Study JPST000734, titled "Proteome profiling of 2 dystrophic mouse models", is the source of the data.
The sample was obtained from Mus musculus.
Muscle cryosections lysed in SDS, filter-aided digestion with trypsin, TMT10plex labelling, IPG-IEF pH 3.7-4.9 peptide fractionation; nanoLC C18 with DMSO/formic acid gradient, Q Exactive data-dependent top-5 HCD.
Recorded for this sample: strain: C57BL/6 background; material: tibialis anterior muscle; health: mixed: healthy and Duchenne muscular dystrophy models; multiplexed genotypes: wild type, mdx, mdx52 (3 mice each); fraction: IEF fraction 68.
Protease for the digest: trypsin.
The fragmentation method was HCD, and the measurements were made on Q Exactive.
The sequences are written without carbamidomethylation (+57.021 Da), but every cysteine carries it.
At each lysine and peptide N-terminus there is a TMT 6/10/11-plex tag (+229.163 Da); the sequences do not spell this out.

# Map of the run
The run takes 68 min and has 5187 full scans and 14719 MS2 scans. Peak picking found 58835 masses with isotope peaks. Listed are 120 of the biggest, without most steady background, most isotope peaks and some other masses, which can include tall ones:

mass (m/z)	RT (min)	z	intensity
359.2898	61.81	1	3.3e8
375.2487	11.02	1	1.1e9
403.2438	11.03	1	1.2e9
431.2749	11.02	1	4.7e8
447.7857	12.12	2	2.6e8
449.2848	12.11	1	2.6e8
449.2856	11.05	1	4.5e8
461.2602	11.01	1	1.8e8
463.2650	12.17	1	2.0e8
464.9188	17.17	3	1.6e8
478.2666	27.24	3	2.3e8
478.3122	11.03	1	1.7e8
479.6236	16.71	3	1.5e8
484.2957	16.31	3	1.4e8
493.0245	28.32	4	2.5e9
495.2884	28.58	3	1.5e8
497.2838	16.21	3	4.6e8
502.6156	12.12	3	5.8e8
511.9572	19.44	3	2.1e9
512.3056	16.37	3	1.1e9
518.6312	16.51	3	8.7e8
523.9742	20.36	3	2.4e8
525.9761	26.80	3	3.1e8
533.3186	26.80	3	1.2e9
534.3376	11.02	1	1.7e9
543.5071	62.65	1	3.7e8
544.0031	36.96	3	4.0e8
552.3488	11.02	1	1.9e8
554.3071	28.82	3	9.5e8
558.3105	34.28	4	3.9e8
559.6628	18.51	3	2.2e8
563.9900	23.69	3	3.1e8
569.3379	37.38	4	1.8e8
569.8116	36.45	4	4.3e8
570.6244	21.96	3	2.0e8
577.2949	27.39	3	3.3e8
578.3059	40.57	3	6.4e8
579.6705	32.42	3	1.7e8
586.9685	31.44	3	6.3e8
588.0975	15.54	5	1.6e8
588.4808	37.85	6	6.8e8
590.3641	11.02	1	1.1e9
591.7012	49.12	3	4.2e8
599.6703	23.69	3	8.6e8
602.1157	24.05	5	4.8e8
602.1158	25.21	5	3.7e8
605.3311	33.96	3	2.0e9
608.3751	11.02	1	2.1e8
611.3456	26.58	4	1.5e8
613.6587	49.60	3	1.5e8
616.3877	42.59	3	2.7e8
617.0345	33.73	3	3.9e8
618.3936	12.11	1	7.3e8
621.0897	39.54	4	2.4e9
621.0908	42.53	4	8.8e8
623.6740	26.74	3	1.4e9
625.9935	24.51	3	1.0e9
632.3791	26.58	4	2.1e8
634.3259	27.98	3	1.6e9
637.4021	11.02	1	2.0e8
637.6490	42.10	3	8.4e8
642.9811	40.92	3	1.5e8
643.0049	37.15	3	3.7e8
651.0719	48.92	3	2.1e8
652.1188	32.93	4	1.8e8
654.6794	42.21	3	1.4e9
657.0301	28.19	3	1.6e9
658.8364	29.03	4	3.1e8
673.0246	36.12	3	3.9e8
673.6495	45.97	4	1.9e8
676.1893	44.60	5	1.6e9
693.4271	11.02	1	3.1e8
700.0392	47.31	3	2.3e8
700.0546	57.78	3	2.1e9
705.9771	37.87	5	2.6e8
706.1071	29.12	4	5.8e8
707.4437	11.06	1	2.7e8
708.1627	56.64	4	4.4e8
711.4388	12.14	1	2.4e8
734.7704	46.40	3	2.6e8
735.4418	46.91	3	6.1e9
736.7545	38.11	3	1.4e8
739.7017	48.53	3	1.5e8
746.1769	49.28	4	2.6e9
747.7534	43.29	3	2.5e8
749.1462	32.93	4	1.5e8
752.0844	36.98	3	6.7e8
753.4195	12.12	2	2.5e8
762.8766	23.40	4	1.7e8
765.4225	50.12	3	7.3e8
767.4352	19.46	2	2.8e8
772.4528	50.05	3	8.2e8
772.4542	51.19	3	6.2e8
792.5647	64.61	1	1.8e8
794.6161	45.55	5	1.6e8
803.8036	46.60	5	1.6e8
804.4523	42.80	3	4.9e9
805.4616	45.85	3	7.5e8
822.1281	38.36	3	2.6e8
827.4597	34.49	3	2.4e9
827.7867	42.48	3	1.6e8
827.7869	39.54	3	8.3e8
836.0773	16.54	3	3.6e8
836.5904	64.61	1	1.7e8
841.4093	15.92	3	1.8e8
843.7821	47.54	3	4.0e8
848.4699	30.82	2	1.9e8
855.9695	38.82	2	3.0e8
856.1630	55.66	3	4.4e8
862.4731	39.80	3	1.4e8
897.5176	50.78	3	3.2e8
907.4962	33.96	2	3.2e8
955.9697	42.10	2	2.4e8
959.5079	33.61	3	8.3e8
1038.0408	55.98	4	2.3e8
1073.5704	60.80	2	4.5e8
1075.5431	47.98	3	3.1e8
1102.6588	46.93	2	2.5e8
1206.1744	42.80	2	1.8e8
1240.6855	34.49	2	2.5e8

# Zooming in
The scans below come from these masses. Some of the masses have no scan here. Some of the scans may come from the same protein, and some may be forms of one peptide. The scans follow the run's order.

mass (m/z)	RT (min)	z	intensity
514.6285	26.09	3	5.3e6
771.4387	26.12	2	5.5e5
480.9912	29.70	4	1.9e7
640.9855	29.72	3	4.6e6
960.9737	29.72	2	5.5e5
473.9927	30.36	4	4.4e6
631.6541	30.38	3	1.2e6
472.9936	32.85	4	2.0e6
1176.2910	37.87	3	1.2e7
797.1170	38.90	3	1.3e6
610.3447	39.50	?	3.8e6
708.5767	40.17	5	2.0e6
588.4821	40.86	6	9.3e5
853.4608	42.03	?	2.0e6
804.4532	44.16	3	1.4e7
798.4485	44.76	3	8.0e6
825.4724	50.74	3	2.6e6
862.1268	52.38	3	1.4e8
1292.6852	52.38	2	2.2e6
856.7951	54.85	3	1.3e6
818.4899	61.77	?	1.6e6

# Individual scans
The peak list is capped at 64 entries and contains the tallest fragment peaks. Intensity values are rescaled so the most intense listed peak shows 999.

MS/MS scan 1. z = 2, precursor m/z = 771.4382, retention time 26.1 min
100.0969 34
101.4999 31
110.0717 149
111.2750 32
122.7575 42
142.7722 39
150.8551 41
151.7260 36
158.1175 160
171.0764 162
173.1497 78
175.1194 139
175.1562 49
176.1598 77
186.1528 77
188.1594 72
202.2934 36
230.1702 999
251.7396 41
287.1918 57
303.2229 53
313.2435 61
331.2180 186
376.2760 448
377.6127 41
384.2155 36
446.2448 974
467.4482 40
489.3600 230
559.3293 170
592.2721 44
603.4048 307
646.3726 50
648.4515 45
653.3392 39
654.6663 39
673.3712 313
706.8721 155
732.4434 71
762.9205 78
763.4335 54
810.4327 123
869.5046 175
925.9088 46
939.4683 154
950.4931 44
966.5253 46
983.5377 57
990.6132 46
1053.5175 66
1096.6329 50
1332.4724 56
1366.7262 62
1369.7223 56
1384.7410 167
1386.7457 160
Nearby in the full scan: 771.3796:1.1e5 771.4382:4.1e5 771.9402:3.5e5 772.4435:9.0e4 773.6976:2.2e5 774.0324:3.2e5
Annotated peaks: y1 = 376.2760 | y2 = 489.3600 | y3 = 603.4048 | y4 = 732.4434 | y5 = 869.5046 | y7 = 1096.6329 | b1 = 331.2180 | b2 = 446.2448 | b3 = 559.3293 | b4 = 673.3712 | b5 = 810.4327 | b6 = 939.4683 | b7 = 1053.5175 | y6-NH3 = 966.5253 | a1 = 303.2229 | precursor-NH3^2+ = 762.9205 | imm(H) = 110.0717 | whole tag = 230.1702
Top hit: TDLNHENLK
ID confidence: very high, 99%
Source protein: Creatine kinase M-type (Ckm, P07310)

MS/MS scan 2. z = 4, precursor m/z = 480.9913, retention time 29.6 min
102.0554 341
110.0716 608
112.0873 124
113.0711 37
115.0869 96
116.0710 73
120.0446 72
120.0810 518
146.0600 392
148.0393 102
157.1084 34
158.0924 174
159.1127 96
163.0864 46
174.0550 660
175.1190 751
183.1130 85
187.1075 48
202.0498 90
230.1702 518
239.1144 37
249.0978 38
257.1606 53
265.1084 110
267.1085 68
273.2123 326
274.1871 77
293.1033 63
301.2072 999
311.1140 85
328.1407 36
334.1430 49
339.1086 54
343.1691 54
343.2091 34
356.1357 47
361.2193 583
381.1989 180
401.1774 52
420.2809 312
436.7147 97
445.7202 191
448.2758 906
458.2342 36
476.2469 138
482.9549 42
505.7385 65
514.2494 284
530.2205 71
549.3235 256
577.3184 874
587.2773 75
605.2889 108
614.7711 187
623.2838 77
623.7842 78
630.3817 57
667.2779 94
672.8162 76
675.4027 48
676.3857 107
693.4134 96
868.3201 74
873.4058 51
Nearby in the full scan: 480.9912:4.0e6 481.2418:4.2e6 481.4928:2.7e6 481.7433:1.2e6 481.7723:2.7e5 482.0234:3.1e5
Annotated peaks: y1 = 175.1190 | y2 = 274.1871 | y3 = 361.2193 | y4 = 476.2469 | y5 = 605.2889 | y6^2+ = 381.1989 | y7^2+ = 445.7202 | y8^2+ = 514.2494 | y8^3+ = 343.1691 | y9^2+ = 623.2838 | y10^2+ = 672.8162 | b1 = 301.2072 | b2 = 448.2758 | b3 = 577.3184 | b4 = 676.3857 | y1-H2O = 157.1084 | y1-NH3 = 158.0924 | y2-NH3 = 257.1606 | y3-H2O = 343.2091 | y4-H2O = 458.2342 | y5-H2O = 587.2773 | y7-NH3 = 873.4058 | y7-H2O^2+ = 436.7147 | y8-NH3^2+ = 505.7385 | y9-NH3^2+ = 614.7711 | a1 = 273.2123 | a2 = 420.2809 | a3 = 549.3235 | int(SV-CO) = 159.1127 | int(SV) = 187.1075 | int(HE-CO) = 239.1144 | int(HE-H2O) = 249.0978 | int(HE) = 267.1085 | int(W[Dioxidation]H-CO) = 328.1407 | int(W[Dioxidation]H) = 356.1357 | int(RED) = 401.1774 | int(ERED) = 530.2205 | imm(E) = 102.0554 | imm(H) = 110.0716 | imm(R-NH3) = 112.0873 | imm(F) = 120.0810 | whole tag = 230.1702 | y9^2+ M+1 = 623.7842
Top hit: AFEVW[Dioxidation]HEREDSVR
ID confidence: high, 90%
Source protein: Obscurin (Obscn, A2AAJ9)

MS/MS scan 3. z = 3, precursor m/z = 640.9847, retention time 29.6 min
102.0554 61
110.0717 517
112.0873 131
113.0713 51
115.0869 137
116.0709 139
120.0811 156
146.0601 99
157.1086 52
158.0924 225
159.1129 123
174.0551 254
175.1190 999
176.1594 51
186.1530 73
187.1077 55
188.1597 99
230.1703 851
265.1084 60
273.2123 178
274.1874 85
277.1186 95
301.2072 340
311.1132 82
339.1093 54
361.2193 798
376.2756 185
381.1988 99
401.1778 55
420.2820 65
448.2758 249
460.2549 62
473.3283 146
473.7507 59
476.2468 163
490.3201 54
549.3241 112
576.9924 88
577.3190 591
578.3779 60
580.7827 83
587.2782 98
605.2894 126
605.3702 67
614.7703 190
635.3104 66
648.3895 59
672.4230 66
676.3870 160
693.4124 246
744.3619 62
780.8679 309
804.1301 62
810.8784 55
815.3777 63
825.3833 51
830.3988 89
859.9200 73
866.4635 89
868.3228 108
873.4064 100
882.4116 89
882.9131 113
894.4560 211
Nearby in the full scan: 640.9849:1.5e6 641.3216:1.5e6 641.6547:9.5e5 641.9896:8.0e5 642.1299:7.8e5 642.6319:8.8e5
The same neutral mass as scan 2, at another charge and at about the same time. Shared peaks include scan 2's b3, b4, y1, y2, y3, y4, y5 and y6^2+.
Annotated peaks: y1 = 175.1190 | y2 = 274.1874 | y3 = 361.2193 | y4 = 476.2468 | y5 = 605.2894 | y6^2+ = 381.1988 | y12^2+ = 810.8784 | b1 = 301.2072 | b2 = 448.2758 | b3 = 577.3190 | b4 = 676.3870 | b5 = 894.4560 | b7^2+ = 580.7827 | b10^2+ = 780.8679 | y1-H2O = 157.1086 | y1-NH3 = 158.0924 | y5-H2O = 587.2782 | y6-NH3 = 744.3619 | y7-NH3 = 873.4064 | y9-NH3^2+ = 614.7703 | b11-H2O^2+ = 815.3777 | a1 = 273.2123 | a2 = 420.2820 | a3 = 549.3241 | a4 = 648.3895 | a5 = 866.4635 | precursor-NH3^3+ = 635.3104 | int(SV-CO) = 159.1129 | int(SV) = 187.1077 | int(FE) = 277.1186 | int(RED) = 401.1778 | imm(E) = 102.0554 | imm(H) = 110.0717 | imm(R-NH3) = 112.0873 | imm(F) = 120.0811 | whole tag = 230.1703
Top hit: AFEVW[Dioxidation]HEREDSVR
ID confidence: high, 90%
Source protein: Obscurin (Obscn, A2AAJ9)

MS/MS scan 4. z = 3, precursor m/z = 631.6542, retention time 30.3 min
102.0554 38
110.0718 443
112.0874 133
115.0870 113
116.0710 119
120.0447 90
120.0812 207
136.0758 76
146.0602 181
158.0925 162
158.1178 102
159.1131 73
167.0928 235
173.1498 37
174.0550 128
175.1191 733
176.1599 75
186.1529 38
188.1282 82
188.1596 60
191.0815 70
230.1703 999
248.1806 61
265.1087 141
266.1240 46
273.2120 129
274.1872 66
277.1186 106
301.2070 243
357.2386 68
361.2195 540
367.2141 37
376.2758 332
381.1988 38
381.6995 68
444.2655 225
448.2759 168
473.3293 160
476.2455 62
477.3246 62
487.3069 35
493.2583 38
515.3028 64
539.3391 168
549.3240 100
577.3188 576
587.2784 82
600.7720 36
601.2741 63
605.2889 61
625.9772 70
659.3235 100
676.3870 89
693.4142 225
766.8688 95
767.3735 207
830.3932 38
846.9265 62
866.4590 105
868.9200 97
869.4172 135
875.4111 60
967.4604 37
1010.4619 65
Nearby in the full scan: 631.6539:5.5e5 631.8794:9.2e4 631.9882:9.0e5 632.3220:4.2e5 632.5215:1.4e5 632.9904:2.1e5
Against scan 3, this peptide measures about 27.99 Da lighter. Recurring here: scan 3's b3, b4, y1, y2, y3, y4, y5 and y6^2+. Moved by the same mass, divided by the ion's charge: scan 3's b5 to 866.4590, b10^2+ to 766.8688.
Annotated peaks: y1 = 175.1191 | y2 = 274.1872 | y3 = 361.2195 | y4 = 476.2455 | y5 = 605.2889 | y6^2+ = 381.1988 | b1 = 301.2070 | b2 = 448.2759 | b3 = 577.3188 | b4 = 676.3870 | b5 = 866.4590 | b10^2+ = 766.8688 | y1-NH3 = 158.0925 | y5-H2O = 587.2784 | y8-NH3 = 1010.4619 | y9-NH3^2+ = 600.7720 | b6-H2O^2+ = 493.2583 | a1 = 273.2120 | a3 = 549.3240 | precursor-NH3^3+ = 625.9772 | int(FE) = 277.1186 | imm(E) = 102.0554 | imm(H) = 110.0718 | imm(R-NH3) = 112.0874 | imm(F) = 120.0812 | whole tag = 230.1703
Top hit: AFEVW[Trp->Kynurenin]HEREDSVR
ID confidence: high, 90%
Source protein: Obscurin (Obscn, A2AAJ9)

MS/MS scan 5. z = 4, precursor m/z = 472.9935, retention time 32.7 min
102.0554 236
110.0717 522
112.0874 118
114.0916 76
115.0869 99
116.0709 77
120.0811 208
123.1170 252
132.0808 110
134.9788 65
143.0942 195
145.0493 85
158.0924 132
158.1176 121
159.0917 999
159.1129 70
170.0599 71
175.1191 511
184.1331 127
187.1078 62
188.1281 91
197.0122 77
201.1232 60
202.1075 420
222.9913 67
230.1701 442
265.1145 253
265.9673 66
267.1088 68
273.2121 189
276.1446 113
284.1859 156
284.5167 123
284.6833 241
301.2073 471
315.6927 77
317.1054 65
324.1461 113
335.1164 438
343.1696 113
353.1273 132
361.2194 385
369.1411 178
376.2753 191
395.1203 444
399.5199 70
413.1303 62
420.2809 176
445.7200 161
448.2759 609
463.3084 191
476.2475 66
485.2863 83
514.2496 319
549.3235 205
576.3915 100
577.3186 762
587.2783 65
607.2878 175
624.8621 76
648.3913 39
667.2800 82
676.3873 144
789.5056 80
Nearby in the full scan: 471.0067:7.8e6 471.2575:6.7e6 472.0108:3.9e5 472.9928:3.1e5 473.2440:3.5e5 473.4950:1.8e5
Against scan 4, the neutral mass is about 4.00 Da lighter. Recurring here: that scan's b1, b2, b3, b4, y1, y3 and y4.
Annotated peaks: y1 = 175.1191 | y3 = 361.2194 | y4 = 476.2475 | y7^2+ = 445.7200 | y8^2+ = 514.2496 | y8^3+ = 343.1696 | y9^2+ = 607.2878 | b1 = 301.2073 | b2 = 448.2759 | b3 = 577.3186 | b4 = 676.3873 | y1-NH3 = 158.0924 | y5-H2O = 587.2783 | a1 = 273.2121 | a2 = 420.2809 | a3 = 549.3235 | a4 = 648.3913 | int(SV-CO) = 159.1129 | int(SV) = 187.1078 | int(HE) = 267.1088 | int(WH) = 324.1461 | imm(E) = 102.0554 | imm(H) = 110.0717 | imm(R-NH3) = 112.0874 | imm(F) = 120.0811 | imm(W) = 159.0917 | whole tag = 230.1701
Top hit: AFEVWHEREDSVR
ID confidence: very high, 99%
Source protein: Obscurin (Obscn, A2AAJ9)

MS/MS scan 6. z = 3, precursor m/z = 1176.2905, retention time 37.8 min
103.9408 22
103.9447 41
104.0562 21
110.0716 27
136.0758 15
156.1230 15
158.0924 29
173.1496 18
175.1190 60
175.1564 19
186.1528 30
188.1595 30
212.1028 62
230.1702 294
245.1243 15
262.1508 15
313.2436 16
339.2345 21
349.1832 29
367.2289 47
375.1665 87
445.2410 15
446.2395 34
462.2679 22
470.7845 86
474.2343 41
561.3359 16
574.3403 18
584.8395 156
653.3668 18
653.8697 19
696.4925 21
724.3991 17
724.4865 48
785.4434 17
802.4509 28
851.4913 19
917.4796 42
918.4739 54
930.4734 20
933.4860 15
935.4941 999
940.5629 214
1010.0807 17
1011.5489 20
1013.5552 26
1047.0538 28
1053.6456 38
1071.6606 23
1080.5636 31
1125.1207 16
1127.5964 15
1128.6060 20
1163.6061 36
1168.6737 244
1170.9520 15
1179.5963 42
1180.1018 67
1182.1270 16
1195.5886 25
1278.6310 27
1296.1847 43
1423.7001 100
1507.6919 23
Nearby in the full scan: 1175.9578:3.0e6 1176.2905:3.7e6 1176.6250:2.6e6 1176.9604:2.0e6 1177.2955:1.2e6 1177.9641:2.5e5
Annotated peaks: y1 = 175.1190 | y2 = 262.1508 | y3 = 349.1832 | y4 = 462.2679 | y5 = 561.3359 | y6 = 724.3991 | y8 = 935.4941 | y10 = 1163.6061 | y11 = 1278.6310 | y14 = 1507.6919 | y19^2+ = 1179.5963 | b1 = 367.2289 | b2 = 724.4865 | b4 = 940.5629 | b4^2+ = 470.7845 | b5 = 1053.6456 | b6 = 1168.6737 | b6^2+ = 584.8395 | b7^2+ = 653.3668 | b11^2+ = 1010.0807 | b15^2+ = 1182.1270 | b17^2+ = 1296.1847 | y1-NH3 = 158.0924 | y2-NH3 = 245.1243 | y4-NH3 = 445.2410 | y8-H2O = 917.4796 | y8-NH3 = 918.4739 | a1 = 339.2345 | a2 = 696.4925 | int(PN) = 212.1028 | int(PNY) = 375.1665 | int(PNYV) = 474.2343 | int(KTD) = 574.3403 | imm(H) = 110.0716 | imm(Y) = 136.0758 | whole tag = 230.1702 | b7^2+ M+1 = 653.8697 | y19^2+ M+1 = 1180.1018
Top hit: HKTDLN[Deamidated]HENLKGGDDLDPNYVLSSR via the M+1 peak
ID confidence: high, 90%
Source protein: Creatine kinase M-type (Ckm, P07310)

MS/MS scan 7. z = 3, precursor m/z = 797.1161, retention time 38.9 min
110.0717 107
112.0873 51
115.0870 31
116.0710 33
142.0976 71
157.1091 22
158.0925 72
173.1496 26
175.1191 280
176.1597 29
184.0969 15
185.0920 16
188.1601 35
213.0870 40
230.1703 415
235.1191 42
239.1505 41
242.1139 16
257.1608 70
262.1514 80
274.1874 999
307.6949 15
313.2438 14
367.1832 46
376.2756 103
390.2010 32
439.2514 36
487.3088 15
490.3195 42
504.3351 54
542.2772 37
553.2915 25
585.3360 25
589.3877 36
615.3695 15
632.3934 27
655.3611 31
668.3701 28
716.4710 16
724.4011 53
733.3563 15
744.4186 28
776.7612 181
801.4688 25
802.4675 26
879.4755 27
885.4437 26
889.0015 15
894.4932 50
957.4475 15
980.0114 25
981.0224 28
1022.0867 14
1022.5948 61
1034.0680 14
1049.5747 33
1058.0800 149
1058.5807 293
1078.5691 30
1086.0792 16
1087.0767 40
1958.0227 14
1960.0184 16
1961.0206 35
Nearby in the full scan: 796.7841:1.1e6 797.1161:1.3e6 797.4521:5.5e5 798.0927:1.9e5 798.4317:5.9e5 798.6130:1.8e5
Annotated peaks: y1 = 175.1191 | y2 = 274.1874 | y5 = 585.3360 | b2 = 716.4710 | b8^2+ = 724.4011 | b14^2+ = 1058.0800 | y1-H2O = 157.1091 | y1-NH3 = 158.0925 | y2-NH3 = 257.1608 | b14-NH3^2+ = 1049.5747 | imm(R-NH3) = 112.0873 | whole tag = 230.1703 | b14^2+ M+1 = 1058.5807
Top hit: EKVTLECELSRPVDVR via the M+1 peak
ID confidence: moderate, 80%
Source protein: Obscurin (Obscn, A2AAJ9), if the peptide is right

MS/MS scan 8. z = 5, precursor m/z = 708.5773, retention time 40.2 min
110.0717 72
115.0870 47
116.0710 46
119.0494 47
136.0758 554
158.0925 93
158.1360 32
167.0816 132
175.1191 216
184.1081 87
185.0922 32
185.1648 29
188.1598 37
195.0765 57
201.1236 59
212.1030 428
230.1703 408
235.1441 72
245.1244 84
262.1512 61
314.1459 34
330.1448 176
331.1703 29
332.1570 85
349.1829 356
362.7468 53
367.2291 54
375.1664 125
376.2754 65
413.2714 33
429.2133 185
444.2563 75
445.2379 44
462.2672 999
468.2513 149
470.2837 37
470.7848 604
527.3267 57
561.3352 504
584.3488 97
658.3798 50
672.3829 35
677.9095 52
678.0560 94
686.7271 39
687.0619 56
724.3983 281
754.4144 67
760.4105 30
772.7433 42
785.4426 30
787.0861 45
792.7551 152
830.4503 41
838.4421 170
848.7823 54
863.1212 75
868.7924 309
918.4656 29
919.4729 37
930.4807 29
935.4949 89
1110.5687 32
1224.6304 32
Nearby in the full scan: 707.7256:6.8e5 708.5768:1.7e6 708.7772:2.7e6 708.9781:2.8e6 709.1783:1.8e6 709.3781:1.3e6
Annotated peaks: y1 = 175.1191 | y2 = 262.1512 | y3 = 349.1829 | y4 = 462.2672 | y5 = 561.3352 | y6 = 724.3983 | y7 = 838.4421 | y8 = 935.4949 | y8^2+ = 468.2513 | b1 = 367.2291 | b2^2+ = 362.7468 | b3^2+ = 413.2714 | b4^2+ = 470.7848 | b5^2+ = 527.3267 | b6^2+ = 584.3488 | y1-NH3 = 158.0925 | y2-NH3 = 245.1244 | y3-H2O = 331.1703 | y3-NH3 = 332.1570 | y4-H2O = 444.2563 | y4-NH3 = 445.2379 | y8-NH3 = 918.4656 | int(PN-CO) = 184.1081 | int(LS) = 201.1236 | int(PN) = 212.1030 | int(PNY) = 375.1664 | imm(H) = 110.0717 | imm(Y) = 136.0758 | whole tag = 230.1703
Top hit: HKTDLNHE[Methyl]NLKGGDDLDPNYVLSSR
ID confidence: low, 50%
Not ruled out: HKTDLNHENLKGGD[Methyl]DLDPNYVLSSR (very low, 10%); HKTDLNHENLKGGDD[Methyl]LDPNYVLSSR (very low, 10%); HKTDLNHENLKGGDDLD[Methyl]PNYVLSSR (very low, 10%)
Source protein: Creatine kinase M-type (Ckm, P07310)

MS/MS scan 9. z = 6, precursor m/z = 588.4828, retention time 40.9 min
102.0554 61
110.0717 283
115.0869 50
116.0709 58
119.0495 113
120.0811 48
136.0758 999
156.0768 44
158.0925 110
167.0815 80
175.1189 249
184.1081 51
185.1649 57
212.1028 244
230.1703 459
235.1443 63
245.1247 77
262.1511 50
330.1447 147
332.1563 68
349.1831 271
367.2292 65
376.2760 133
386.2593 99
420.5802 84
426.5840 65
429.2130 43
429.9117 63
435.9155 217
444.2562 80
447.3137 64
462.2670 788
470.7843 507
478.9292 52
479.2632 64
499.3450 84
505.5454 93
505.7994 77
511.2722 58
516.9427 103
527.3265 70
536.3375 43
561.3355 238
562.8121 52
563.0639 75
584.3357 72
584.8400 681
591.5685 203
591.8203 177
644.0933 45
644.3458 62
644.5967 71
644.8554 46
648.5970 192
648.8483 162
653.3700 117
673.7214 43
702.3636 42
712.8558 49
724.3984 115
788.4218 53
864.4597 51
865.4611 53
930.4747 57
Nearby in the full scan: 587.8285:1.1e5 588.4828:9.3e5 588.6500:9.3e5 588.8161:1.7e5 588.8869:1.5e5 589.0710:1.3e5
Annotated peaks: y1 = 175.1189 | y2 = 262.1511 | y3 = 349.1831 | y4 = 462.2670 | y5 = 561.3355 | y6 = 724.3984 | b1 = 367.2292 | b4^2+ = 470.7843 | b5^2+ = 527.3265 | b6^2+ = 584.8400 | b7^2+ = 653.3700 | b7^3+ = 435.9155 | b8^3+ = 478.9292 | b9^3+ = 516.9427 | b11^3+ = 673.7214 | b15^3+ = 788.4218 | b17^3+ = 864.4597 | y1-NH3 = 158.0925 | y2-NH3 = 245.1247 | y3-NH3 = 332.1563 | y4-H2O = 444.2562 | b7-NH3^2+ = 644.8554 | int(PN-CO) = 184.1081 | int(PN) = 212.1028 | imm(E) = 102.0554 | imm(H) = 110.0717 | imm(Y) = 136.0758 | whole tag = 230.1703 | b8^3+ M+1 = 479.2632
Top hit: HKTDLN[Deamidated]HENLKGGDDLDPNYVLSSR
ID confidence: very high, 98%
Source protein: Creatine kinase M-type (Ckm, P07310)

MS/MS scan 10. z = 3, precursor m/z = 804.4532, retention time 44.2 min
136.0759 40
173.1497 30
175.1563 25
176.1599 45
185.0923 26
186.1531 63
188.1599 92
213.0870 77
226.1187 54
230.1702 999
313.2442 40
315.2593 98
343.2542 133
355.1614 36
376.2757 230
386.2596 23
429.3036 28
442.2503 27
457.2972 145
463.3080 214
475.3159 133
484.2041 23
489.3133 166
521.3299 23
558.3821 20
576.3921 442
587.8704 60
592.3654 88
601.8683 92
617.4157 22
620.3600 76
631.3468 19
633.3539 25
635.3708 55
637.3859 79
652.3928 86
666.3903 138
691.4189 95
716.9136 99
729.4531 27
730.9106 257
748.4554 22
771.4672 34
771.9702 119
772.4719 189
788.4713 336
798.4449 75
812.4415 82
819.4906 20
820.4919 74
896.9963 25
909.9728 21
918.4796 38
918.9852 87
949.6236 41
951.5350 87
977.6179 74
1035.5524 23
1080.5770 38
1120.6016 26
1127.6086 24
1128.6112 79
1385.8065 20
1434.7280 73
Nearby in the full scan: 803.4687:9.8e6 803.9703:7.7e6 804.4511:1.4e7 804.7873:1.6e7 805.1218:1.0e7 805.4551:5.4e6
Annotated peaks: y1 = 376.2757 | y2 = 463.3080 | y3 = 576.3921 | y4 = 691.4189 | y5 = 788.4713 | y6 = 951.5350 | y7 = 1080.5770 | y10 = 1434.7280 | b1 = 343.2542 | b2 = 457.2972 | b3 = 620.3600 | b4 = 977.6179 | b4^2+ = 489.3133 | b6^2+ = 601.8683 | b7^2+ = 666.3903 | b8^2+ = 730.9106 | b9^2+ = 812.4415 | b11^2+ = 918.4796 | y3-H2O = 558.3821 | b11-NH3^2+ = 909.9728 | a1 = 315.2593 | a2 = 429.3036 | a3 = 592.3654 | a4 = 949.6236 | precursor-H2O^3+ = 798.4449 | int(PD-CO) = 185.0923 | int(PD) = 213.0870 | int(PQ) = 226.1187 | int(PQE) = 355.1614 | int(PQEE) = 484.2041 | int(YK) = 521.3299 | int(NYK) = 635.3708 | imm(Y) = 136.0759 | whole tag = 230.1702
Top hit: LNYKPQEEYPDLSK
ID confidence: very high, 99%
Source protein: Creatine kinase M-type (Ckm, P07310)

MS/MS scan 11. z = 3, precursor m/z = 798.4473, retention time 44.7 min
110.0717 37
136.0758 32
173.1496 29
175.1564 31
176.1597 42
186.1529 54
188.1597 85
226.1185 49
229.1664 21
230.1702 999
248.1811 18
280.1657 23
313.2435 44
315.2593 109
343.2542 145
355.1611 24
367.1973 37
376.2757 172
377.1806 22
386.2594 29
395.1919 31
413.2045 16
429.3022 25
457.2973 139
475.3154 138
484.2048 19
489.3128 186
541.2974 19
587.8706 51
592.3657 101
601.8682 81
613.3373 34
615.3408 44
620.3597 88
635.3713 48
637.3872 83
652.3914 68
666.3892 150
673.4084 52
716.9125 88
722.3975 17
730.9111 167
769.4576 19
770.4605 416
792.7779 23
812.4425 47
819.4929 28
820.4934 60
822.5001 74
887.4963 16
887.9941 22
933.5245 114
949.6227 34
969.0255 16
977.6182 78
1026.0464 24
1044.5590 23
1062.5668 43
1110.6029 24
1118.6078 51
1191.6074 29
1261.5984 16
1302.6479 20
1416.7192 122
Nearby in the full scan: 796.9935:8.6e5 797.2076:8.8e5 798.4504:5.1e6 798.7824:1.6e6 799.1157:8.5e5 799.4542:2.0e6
Compared with scan 10, this peptide measures about 18.02 Da lighter. The peaks in common include scan 10's b3, b4, b4^2+, b6^2+, b7^2+, b8^2+, b9^2+ and y1. Moved by the same mass: that scan's y4 to 673.4084, y5 to 770.4605, y6 to 933.5245, y7 to 1062.5668, y10 to 1416.7192.
Annotated peaks: y1 = 376.2757 | y4 = 673.4084 | y5 = 770.4605 | y6 = 933.5245 | y7 = 1062.5668 | y8 = 1191.6074 | y10 = 1416.7192 | y11^2+ = 887.4963 | y12^2+ = 969.0255 | y13^2+ = 1026.0464 | b1 = 343.2542 | b2 = 457.2973 | b3 = 620.3597 | b4 = 977.6182 | b4^2+ = 489.3128 | b6^2+ = 601.8682 | b7^2+ = 666.3892 | b8^2+ = 730.9111 | b9^2+ = 812.4425 | y7-H2O = 1044.5590 | y9-NH3 = 1302.6479 | b8-NH3^2+ = 722.3975 | a1 = 315.2593 | a2 = 429.3022 | a3 = 592.3657 | a4 = 949.6227 | precursor-NH3^3+ = 792.7779 | int(PQ) = 226.1185 | int(PQE) = 355.1611 | int(PD[Dehydrated]LS) = 395.1919 | int(PQEE) = 484.2048 | int(NYK) = 635.3713 | imm(Y) = 136.0758 | whole tag = 230.1702 | y11^2+ M+1 = 887.9941
Top hit: LNYKPQEEYPD[Dehydrated]LSK
ID confidence: moderate, 75%
Not ruled out: LNYKPQEEYPDLS[Dehydrated]K (very low, 10%)
Source protein: Creatine kinase M-type (Ckm, P07310)

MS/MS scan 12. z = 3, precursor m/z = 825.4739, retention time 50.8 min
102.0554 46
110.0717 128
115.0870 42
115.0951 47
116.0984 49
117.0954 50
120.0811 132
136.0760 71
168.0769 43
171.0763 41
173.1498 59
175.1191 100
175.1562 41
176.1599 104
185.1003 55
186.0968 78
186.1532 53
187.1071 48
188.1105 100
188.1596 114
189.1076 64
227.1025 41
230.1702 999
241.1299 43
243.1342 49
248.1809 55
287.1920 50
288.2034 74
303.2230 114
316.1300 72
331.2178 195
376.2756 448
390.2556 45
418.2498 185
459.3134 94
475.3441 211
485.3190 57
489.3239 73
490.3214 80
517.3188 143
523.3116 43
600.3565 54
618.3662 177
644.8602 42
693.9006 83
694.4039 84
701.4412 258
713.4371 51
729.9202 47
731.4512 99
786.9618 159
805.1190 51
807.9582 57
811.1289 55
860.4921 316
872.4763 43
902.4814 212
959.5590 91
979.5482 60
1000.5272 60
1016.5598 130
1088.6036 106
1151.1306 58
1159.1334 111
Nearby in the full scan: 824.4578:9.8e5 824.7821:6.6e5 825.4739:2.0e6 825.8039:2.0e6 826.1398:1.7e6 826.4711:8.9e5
Annotated peaks: y1 = 376.2756 | y2 = 475.3441 | y4 = 701.4412 | y6 = 1016.5598 | y9^2+ = 693.9006 | y11^2+ = 807.9582 | y12^2+ = 872.4763 | y14^2+ = 979.5482 | b1 = 331.2178 | b2 = 418.2498 | b3 = 517.3188 | b4 = 618.3662 | b5 = 731.4512 | b6 = 860.4921 | b7 = 959.5590 | b8 = 1088.6036 | b11^2+ = 729.9202 | b15^2+ = 1000.5272 | y5-NH3 = 902.4814 | b4-H2O = 600.3565 | b5-H2O = 713.4371 | a1 = 303.2230 | a2 = 390.2556 | a3 = 489.3239 | int(SV) = 187.1071 | int(PE) = 227.1025 | int(LE) = 243.1342 | int(PW[Dioxidation]) = 316.1300 | imm(E) = 102.0554 | whole tag = 230.1702 | y9^2+ M+1 = 694.4039
Top hit: TSVTLEVELTRPW[Dioxidation]PEVK
ID confidence: high, 90%
Source protein: Obscurin (Obscn, A2AAJ9)

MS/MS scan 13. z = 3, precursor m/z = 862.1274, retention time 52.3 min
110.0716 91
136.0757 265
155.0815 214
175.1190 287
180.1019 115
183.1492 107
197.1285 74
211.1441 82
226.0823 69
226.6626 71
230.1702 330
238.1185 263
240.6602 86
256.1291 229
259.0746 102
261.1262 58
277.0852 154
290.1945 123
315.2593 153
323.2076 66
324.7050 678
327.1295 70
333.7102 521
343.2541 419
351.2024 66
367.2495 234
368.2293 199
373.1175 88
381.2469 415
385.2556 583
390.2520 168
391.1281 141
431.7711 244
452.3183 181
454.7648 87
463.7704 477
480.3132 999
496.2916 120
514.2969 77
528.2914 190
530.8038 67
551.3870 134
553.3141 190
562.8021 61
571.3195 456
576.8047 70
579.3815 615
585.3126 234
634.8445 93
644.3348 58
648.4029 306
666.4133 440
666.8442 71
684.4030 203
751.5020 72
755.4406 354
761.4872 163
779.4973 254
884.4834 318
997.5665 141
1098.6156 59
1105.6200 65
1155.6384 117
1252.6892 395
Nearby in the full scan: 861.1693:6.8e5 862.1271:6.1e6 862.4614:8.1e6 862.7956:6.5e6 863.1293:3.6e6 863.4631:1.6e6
Annotated peaks: y1 = 175.1190 | y3 = 385.2556 | y4 = 514.2969 | y5 = 571.3195 | y6 = 684.4030 | y7 = 755.4406 | y8 = 884.4834 | y9 = 997.5665 | y10 = 1098.6156 | y11 = 1155.6384 | y12 = 1252.6892 | b1 = 343.2541 | b2 = 480.3132 | b2^2+ = 240.6602 | b3 = 579.3815 | b3^2+ = 290.1945 | b4 = 666.4133 | b4^2+ = 333.7102 | b5 = 779.4973 | b5^2+ = 390.2520 | b6^2+ = 463.7704 | b7^2+ = 528.2914 | b8^2+ = 585.3126 | b9^2+ = 666.8442 | y3-NH3 = 368.2293 | y4-H2O = 496.2916 | y5-H2O = 553.3141 | b4-H2O = 648.4029 | b4-H2O^2+ = 324.7050 | b5-H2O = 761.4872 | b5-H2O^2+ = 381.2469 | b6-H2O^2+ = 454.7648 | b8-CH4SO = 1105.6200 | b8-NH3^2+ = 576.8047 | a1 = 315.2593 | a2 = 452.3183 | a3 = 551.3870 | a5 = 751.5020 | int(PG) = 155.0815 | int(PI-CO) = 183.1492 | int(PI) = 211.1441 | int(PGT-H2O) = 238.1185 | int(PGT) = 256.1291 | int(M[Oxidation]E-H2O) = 259.0746 | int(LM[Oxidation]) = 261.1262 | int(M[Oxidation]E) = 277.0852 | int(M[Oxidation]EN-H2O) = 373.1175 | int(M[Oxidation]EN) = 391.1281 | imm(H) = 110.0716 | imm(Y) = 136.0757 | whole tag = 230.1702
Top hit: LHVSLM[Oxidation]ENYPGTLEALGEPIR
ID confidence: very high, 99%
Source protein: Obscurin (Obscn, A2AAJ9)

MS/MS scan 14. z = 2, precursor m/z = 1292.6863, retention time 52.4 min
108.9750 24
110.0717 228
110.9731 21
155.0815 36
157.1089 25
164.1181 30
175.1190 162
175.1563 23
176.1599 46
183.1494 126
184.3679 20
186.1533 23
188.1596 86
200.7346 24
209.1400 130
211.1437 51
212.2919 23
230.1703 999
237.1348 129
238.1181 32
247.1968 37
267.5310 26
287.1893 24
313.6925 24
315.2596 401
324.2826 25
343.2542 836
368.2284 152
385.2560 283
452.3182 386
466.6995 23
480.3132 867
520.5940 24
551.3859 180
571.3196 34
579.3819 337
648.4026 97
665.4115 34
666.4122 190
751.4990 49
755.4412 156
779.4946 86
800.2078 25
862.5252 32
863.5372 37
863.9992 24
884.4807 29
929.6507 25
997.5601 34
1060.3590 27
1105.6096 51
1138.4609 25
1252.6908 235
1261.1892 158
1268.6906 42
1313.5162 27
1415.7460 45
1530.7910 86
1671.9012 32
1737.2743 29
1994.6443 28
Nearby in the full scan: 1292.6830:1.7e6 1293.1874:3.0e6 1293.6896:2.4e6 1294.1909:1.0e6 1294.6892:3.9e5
The same neutral mass as scan 13, in a different charge state and at about the same time. Recurring here: scan 13's b5, y1, y3, y5, y7, y8, y9 and y12.
Annotated peaks: y1 = 175.1190 | y3 = 385.2560 | y5 = 571.3196 | y7 = 755.4412 | y8 = 884.4807 | y9 = 997.5601 | y12 = 1252.6908 | y13 = 1415.7460 | b1 = 343.2542 | b2 = 480.3132 | b3 = 579.3819 | b4 = 666.4122 | b5 = 779.4946 | y1-H2O = 157.1089 | y3-NH3 = 368.2284 | b4-H2O = 648.4026 | b9-CH4SO = 1268.6906 | a1 = 315.2596 | a2 = 452.3182 | a3 = 551.3859 | a5 = 751.4990 | int(PG) = 155.0815 | int(PI-CO) = 183.1494 | int(HV-CO) = 209.1400 | int(PI) = 211.1437 | int(HV) = 237.1348 | imm(H) = 110.0717 | whole tag = 230.1703
Top hit: LHVSLM[Oxidation]ENYPGTLEALGEPIR
ID confidence: very high, 99%
Source protein: Obscurin (Obscn, A2AAJ9)

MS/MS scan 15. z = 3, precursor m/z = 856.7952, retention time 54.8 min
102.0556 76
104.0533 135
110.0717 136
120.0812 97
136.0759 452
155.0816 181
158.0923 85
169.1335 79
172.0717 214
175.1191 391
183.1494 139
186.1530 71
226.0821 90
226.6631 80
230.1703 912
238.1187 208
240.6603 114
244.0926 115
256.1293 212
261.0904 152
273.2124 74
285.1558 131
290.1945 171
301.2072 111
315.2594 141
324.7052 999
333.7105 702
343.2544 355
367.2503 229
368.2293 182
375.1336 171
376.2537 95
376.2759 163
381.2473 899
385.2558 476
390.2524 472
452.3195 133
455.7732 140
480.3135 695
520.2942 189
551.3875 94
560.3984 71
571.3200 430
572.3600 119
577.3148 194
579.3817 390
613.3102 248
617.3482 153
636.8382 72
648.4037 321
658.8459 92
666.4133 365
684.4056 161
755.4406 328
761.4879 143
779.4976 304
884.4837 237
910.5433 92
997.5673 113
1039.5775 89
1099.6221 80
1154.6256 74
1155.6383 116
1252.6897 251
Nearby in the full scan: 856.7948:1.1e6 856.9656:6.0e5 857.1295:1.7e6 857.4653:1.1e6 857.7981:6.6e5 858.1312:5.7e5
Relative to scan 14, the neutral mass is about 15.99 Da lighter. The peaks in common include that scan's b5, y1, y3, y5, y7, y8, y9 and y12.
Annotated peaks: y1 = 175.1191 | y3 = 385.2558 | y5 = 571.3200 | y6 = 684.4056 | y7 = 755.4406 | y8 = 884.4837 | y9 = 997.5673 | y11 = 1155.6383 | y12 = 1252.6897 | b1 = 343.2544 | b2 = 480.3135 | b2^2+ = 240.6603 | b3 = 579.3817 | b3^2+ = 290.1945 | b4 = 666.4133 | b4^2+ = 333.7105 | b5 = 779.4976 | b5^2+ = 390.2524 | b6 = 910.5433 | b6^2+ = 455.7732 | b7 = 1039.5775 | b7^2+ = 520.2942 | b8^2+ = 577.3148 | b9^2+ = 658.8459 | y1-NH3 = 158.0923 | y3-NH3 = 368.2293 | b4-H2O = 648.4037 | b4-H2O^2+ = 324.7052 | b5-H2O = 761.4879 | b5-H2O^2+ = 381.2473 | a1 = 315.2594 | a2 = 452.3195 | a3 = 551.3875 | int(PG) = 155.0816 | int(EN-H2O) = 226.0821 | int(PGT-H2O) = 238.1187 | int(EN) = 244.0926 | int(PGT) = 256.1293 | int(ME) = 261.0904 | int(MEN) = 375.1336 | imm(E) = 102.0556 | imm(M) = 104.0533 | imm(H) = 110.0717 | imm(Y) = 136.0759 | whole tag = 230.1703
Top hit: LHVSLMENYPGTLEALGEPIR
ID confidence: very high, 99%
Source protein: Obscurin (Obscn, A2AAJ9)

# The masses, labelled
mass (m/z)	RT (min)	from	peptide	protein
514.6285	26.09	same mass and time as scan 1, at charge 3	TDLNHENLK	Ckm
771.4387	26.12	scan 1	TDLNHENLK	Ckm
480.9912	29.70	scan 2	AFEVW[Dioxidation]HEREDSVR	Obscn
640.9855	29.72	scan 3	AFEVW[Dioxidation]HEREDSVR	Obscn
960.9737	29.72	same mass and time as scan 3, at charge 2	AFEVW[Dioxidation]HEREDSVR	Obscn
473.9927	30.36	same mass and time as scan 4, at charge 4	AFEVW[Trp->Kynurenin]HEREDSVR	Obscn
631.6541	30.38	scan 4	AFEVW[Trp->Kynurenin]HEREDSVR	Obscn
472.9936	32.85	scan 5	AFEVWHEREDSVR	Obscn
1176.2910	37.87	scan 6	HKTDLN[Deamidated]HENLKGGDDLDPNYVLSSR via the M+1 peak	Ckm
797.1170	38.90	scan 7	EKVTLECELSRPVDVR via the M+1 peak (uncertain)	Obscn, if the peptide is right
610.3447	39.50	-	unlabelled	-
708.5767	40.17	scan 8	HKTDLNHE[Methyl]NLKGGDDLDPNYVLSSR (site uncertain)	Ckm
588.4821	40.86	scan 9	HKTDLN[Deamidated]HENLKGGDDLDPNYVLSSR	Ckm
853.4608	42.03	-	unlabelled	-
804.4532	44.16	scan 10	LNYKPQEEYPDLSK	Ckm
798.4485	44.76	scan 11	LNYKPQEEYPD[Dehydrated]LSK (site uncertain)	Ckm
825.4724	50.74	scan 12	TSVTLEVELTRPW[Dioxidation]PEVK	Obscn
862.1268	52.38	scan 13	LHVSLM[Oxidation]ENYPGTLEALGEPIR	Obscn
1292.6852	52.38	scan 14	LHVSLM[Oxidation]ENYPGTLEALGEPIR	Obscn
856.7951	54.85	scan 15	LHVSLMENYPGTLEALGEPIR	Obscn
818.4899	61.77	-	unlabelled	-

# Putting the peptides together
- Scans 1, 6, 8, 9, 10 and 11: 3 peptides of Creatine kinase M-type (Ckm, P07310). These scans cover residues 12-25 and 106-130 of its 381 residues.
- Scans 2, 3, 4, 5, 12, 13, 14 and 15: 3 peptides of Obscurin (Obscn, A2AAJ9). These scans cover residues 2436-2452, 6827-6847 and 6917-6929 of its 8886 residues. Scan 7 may belong here too.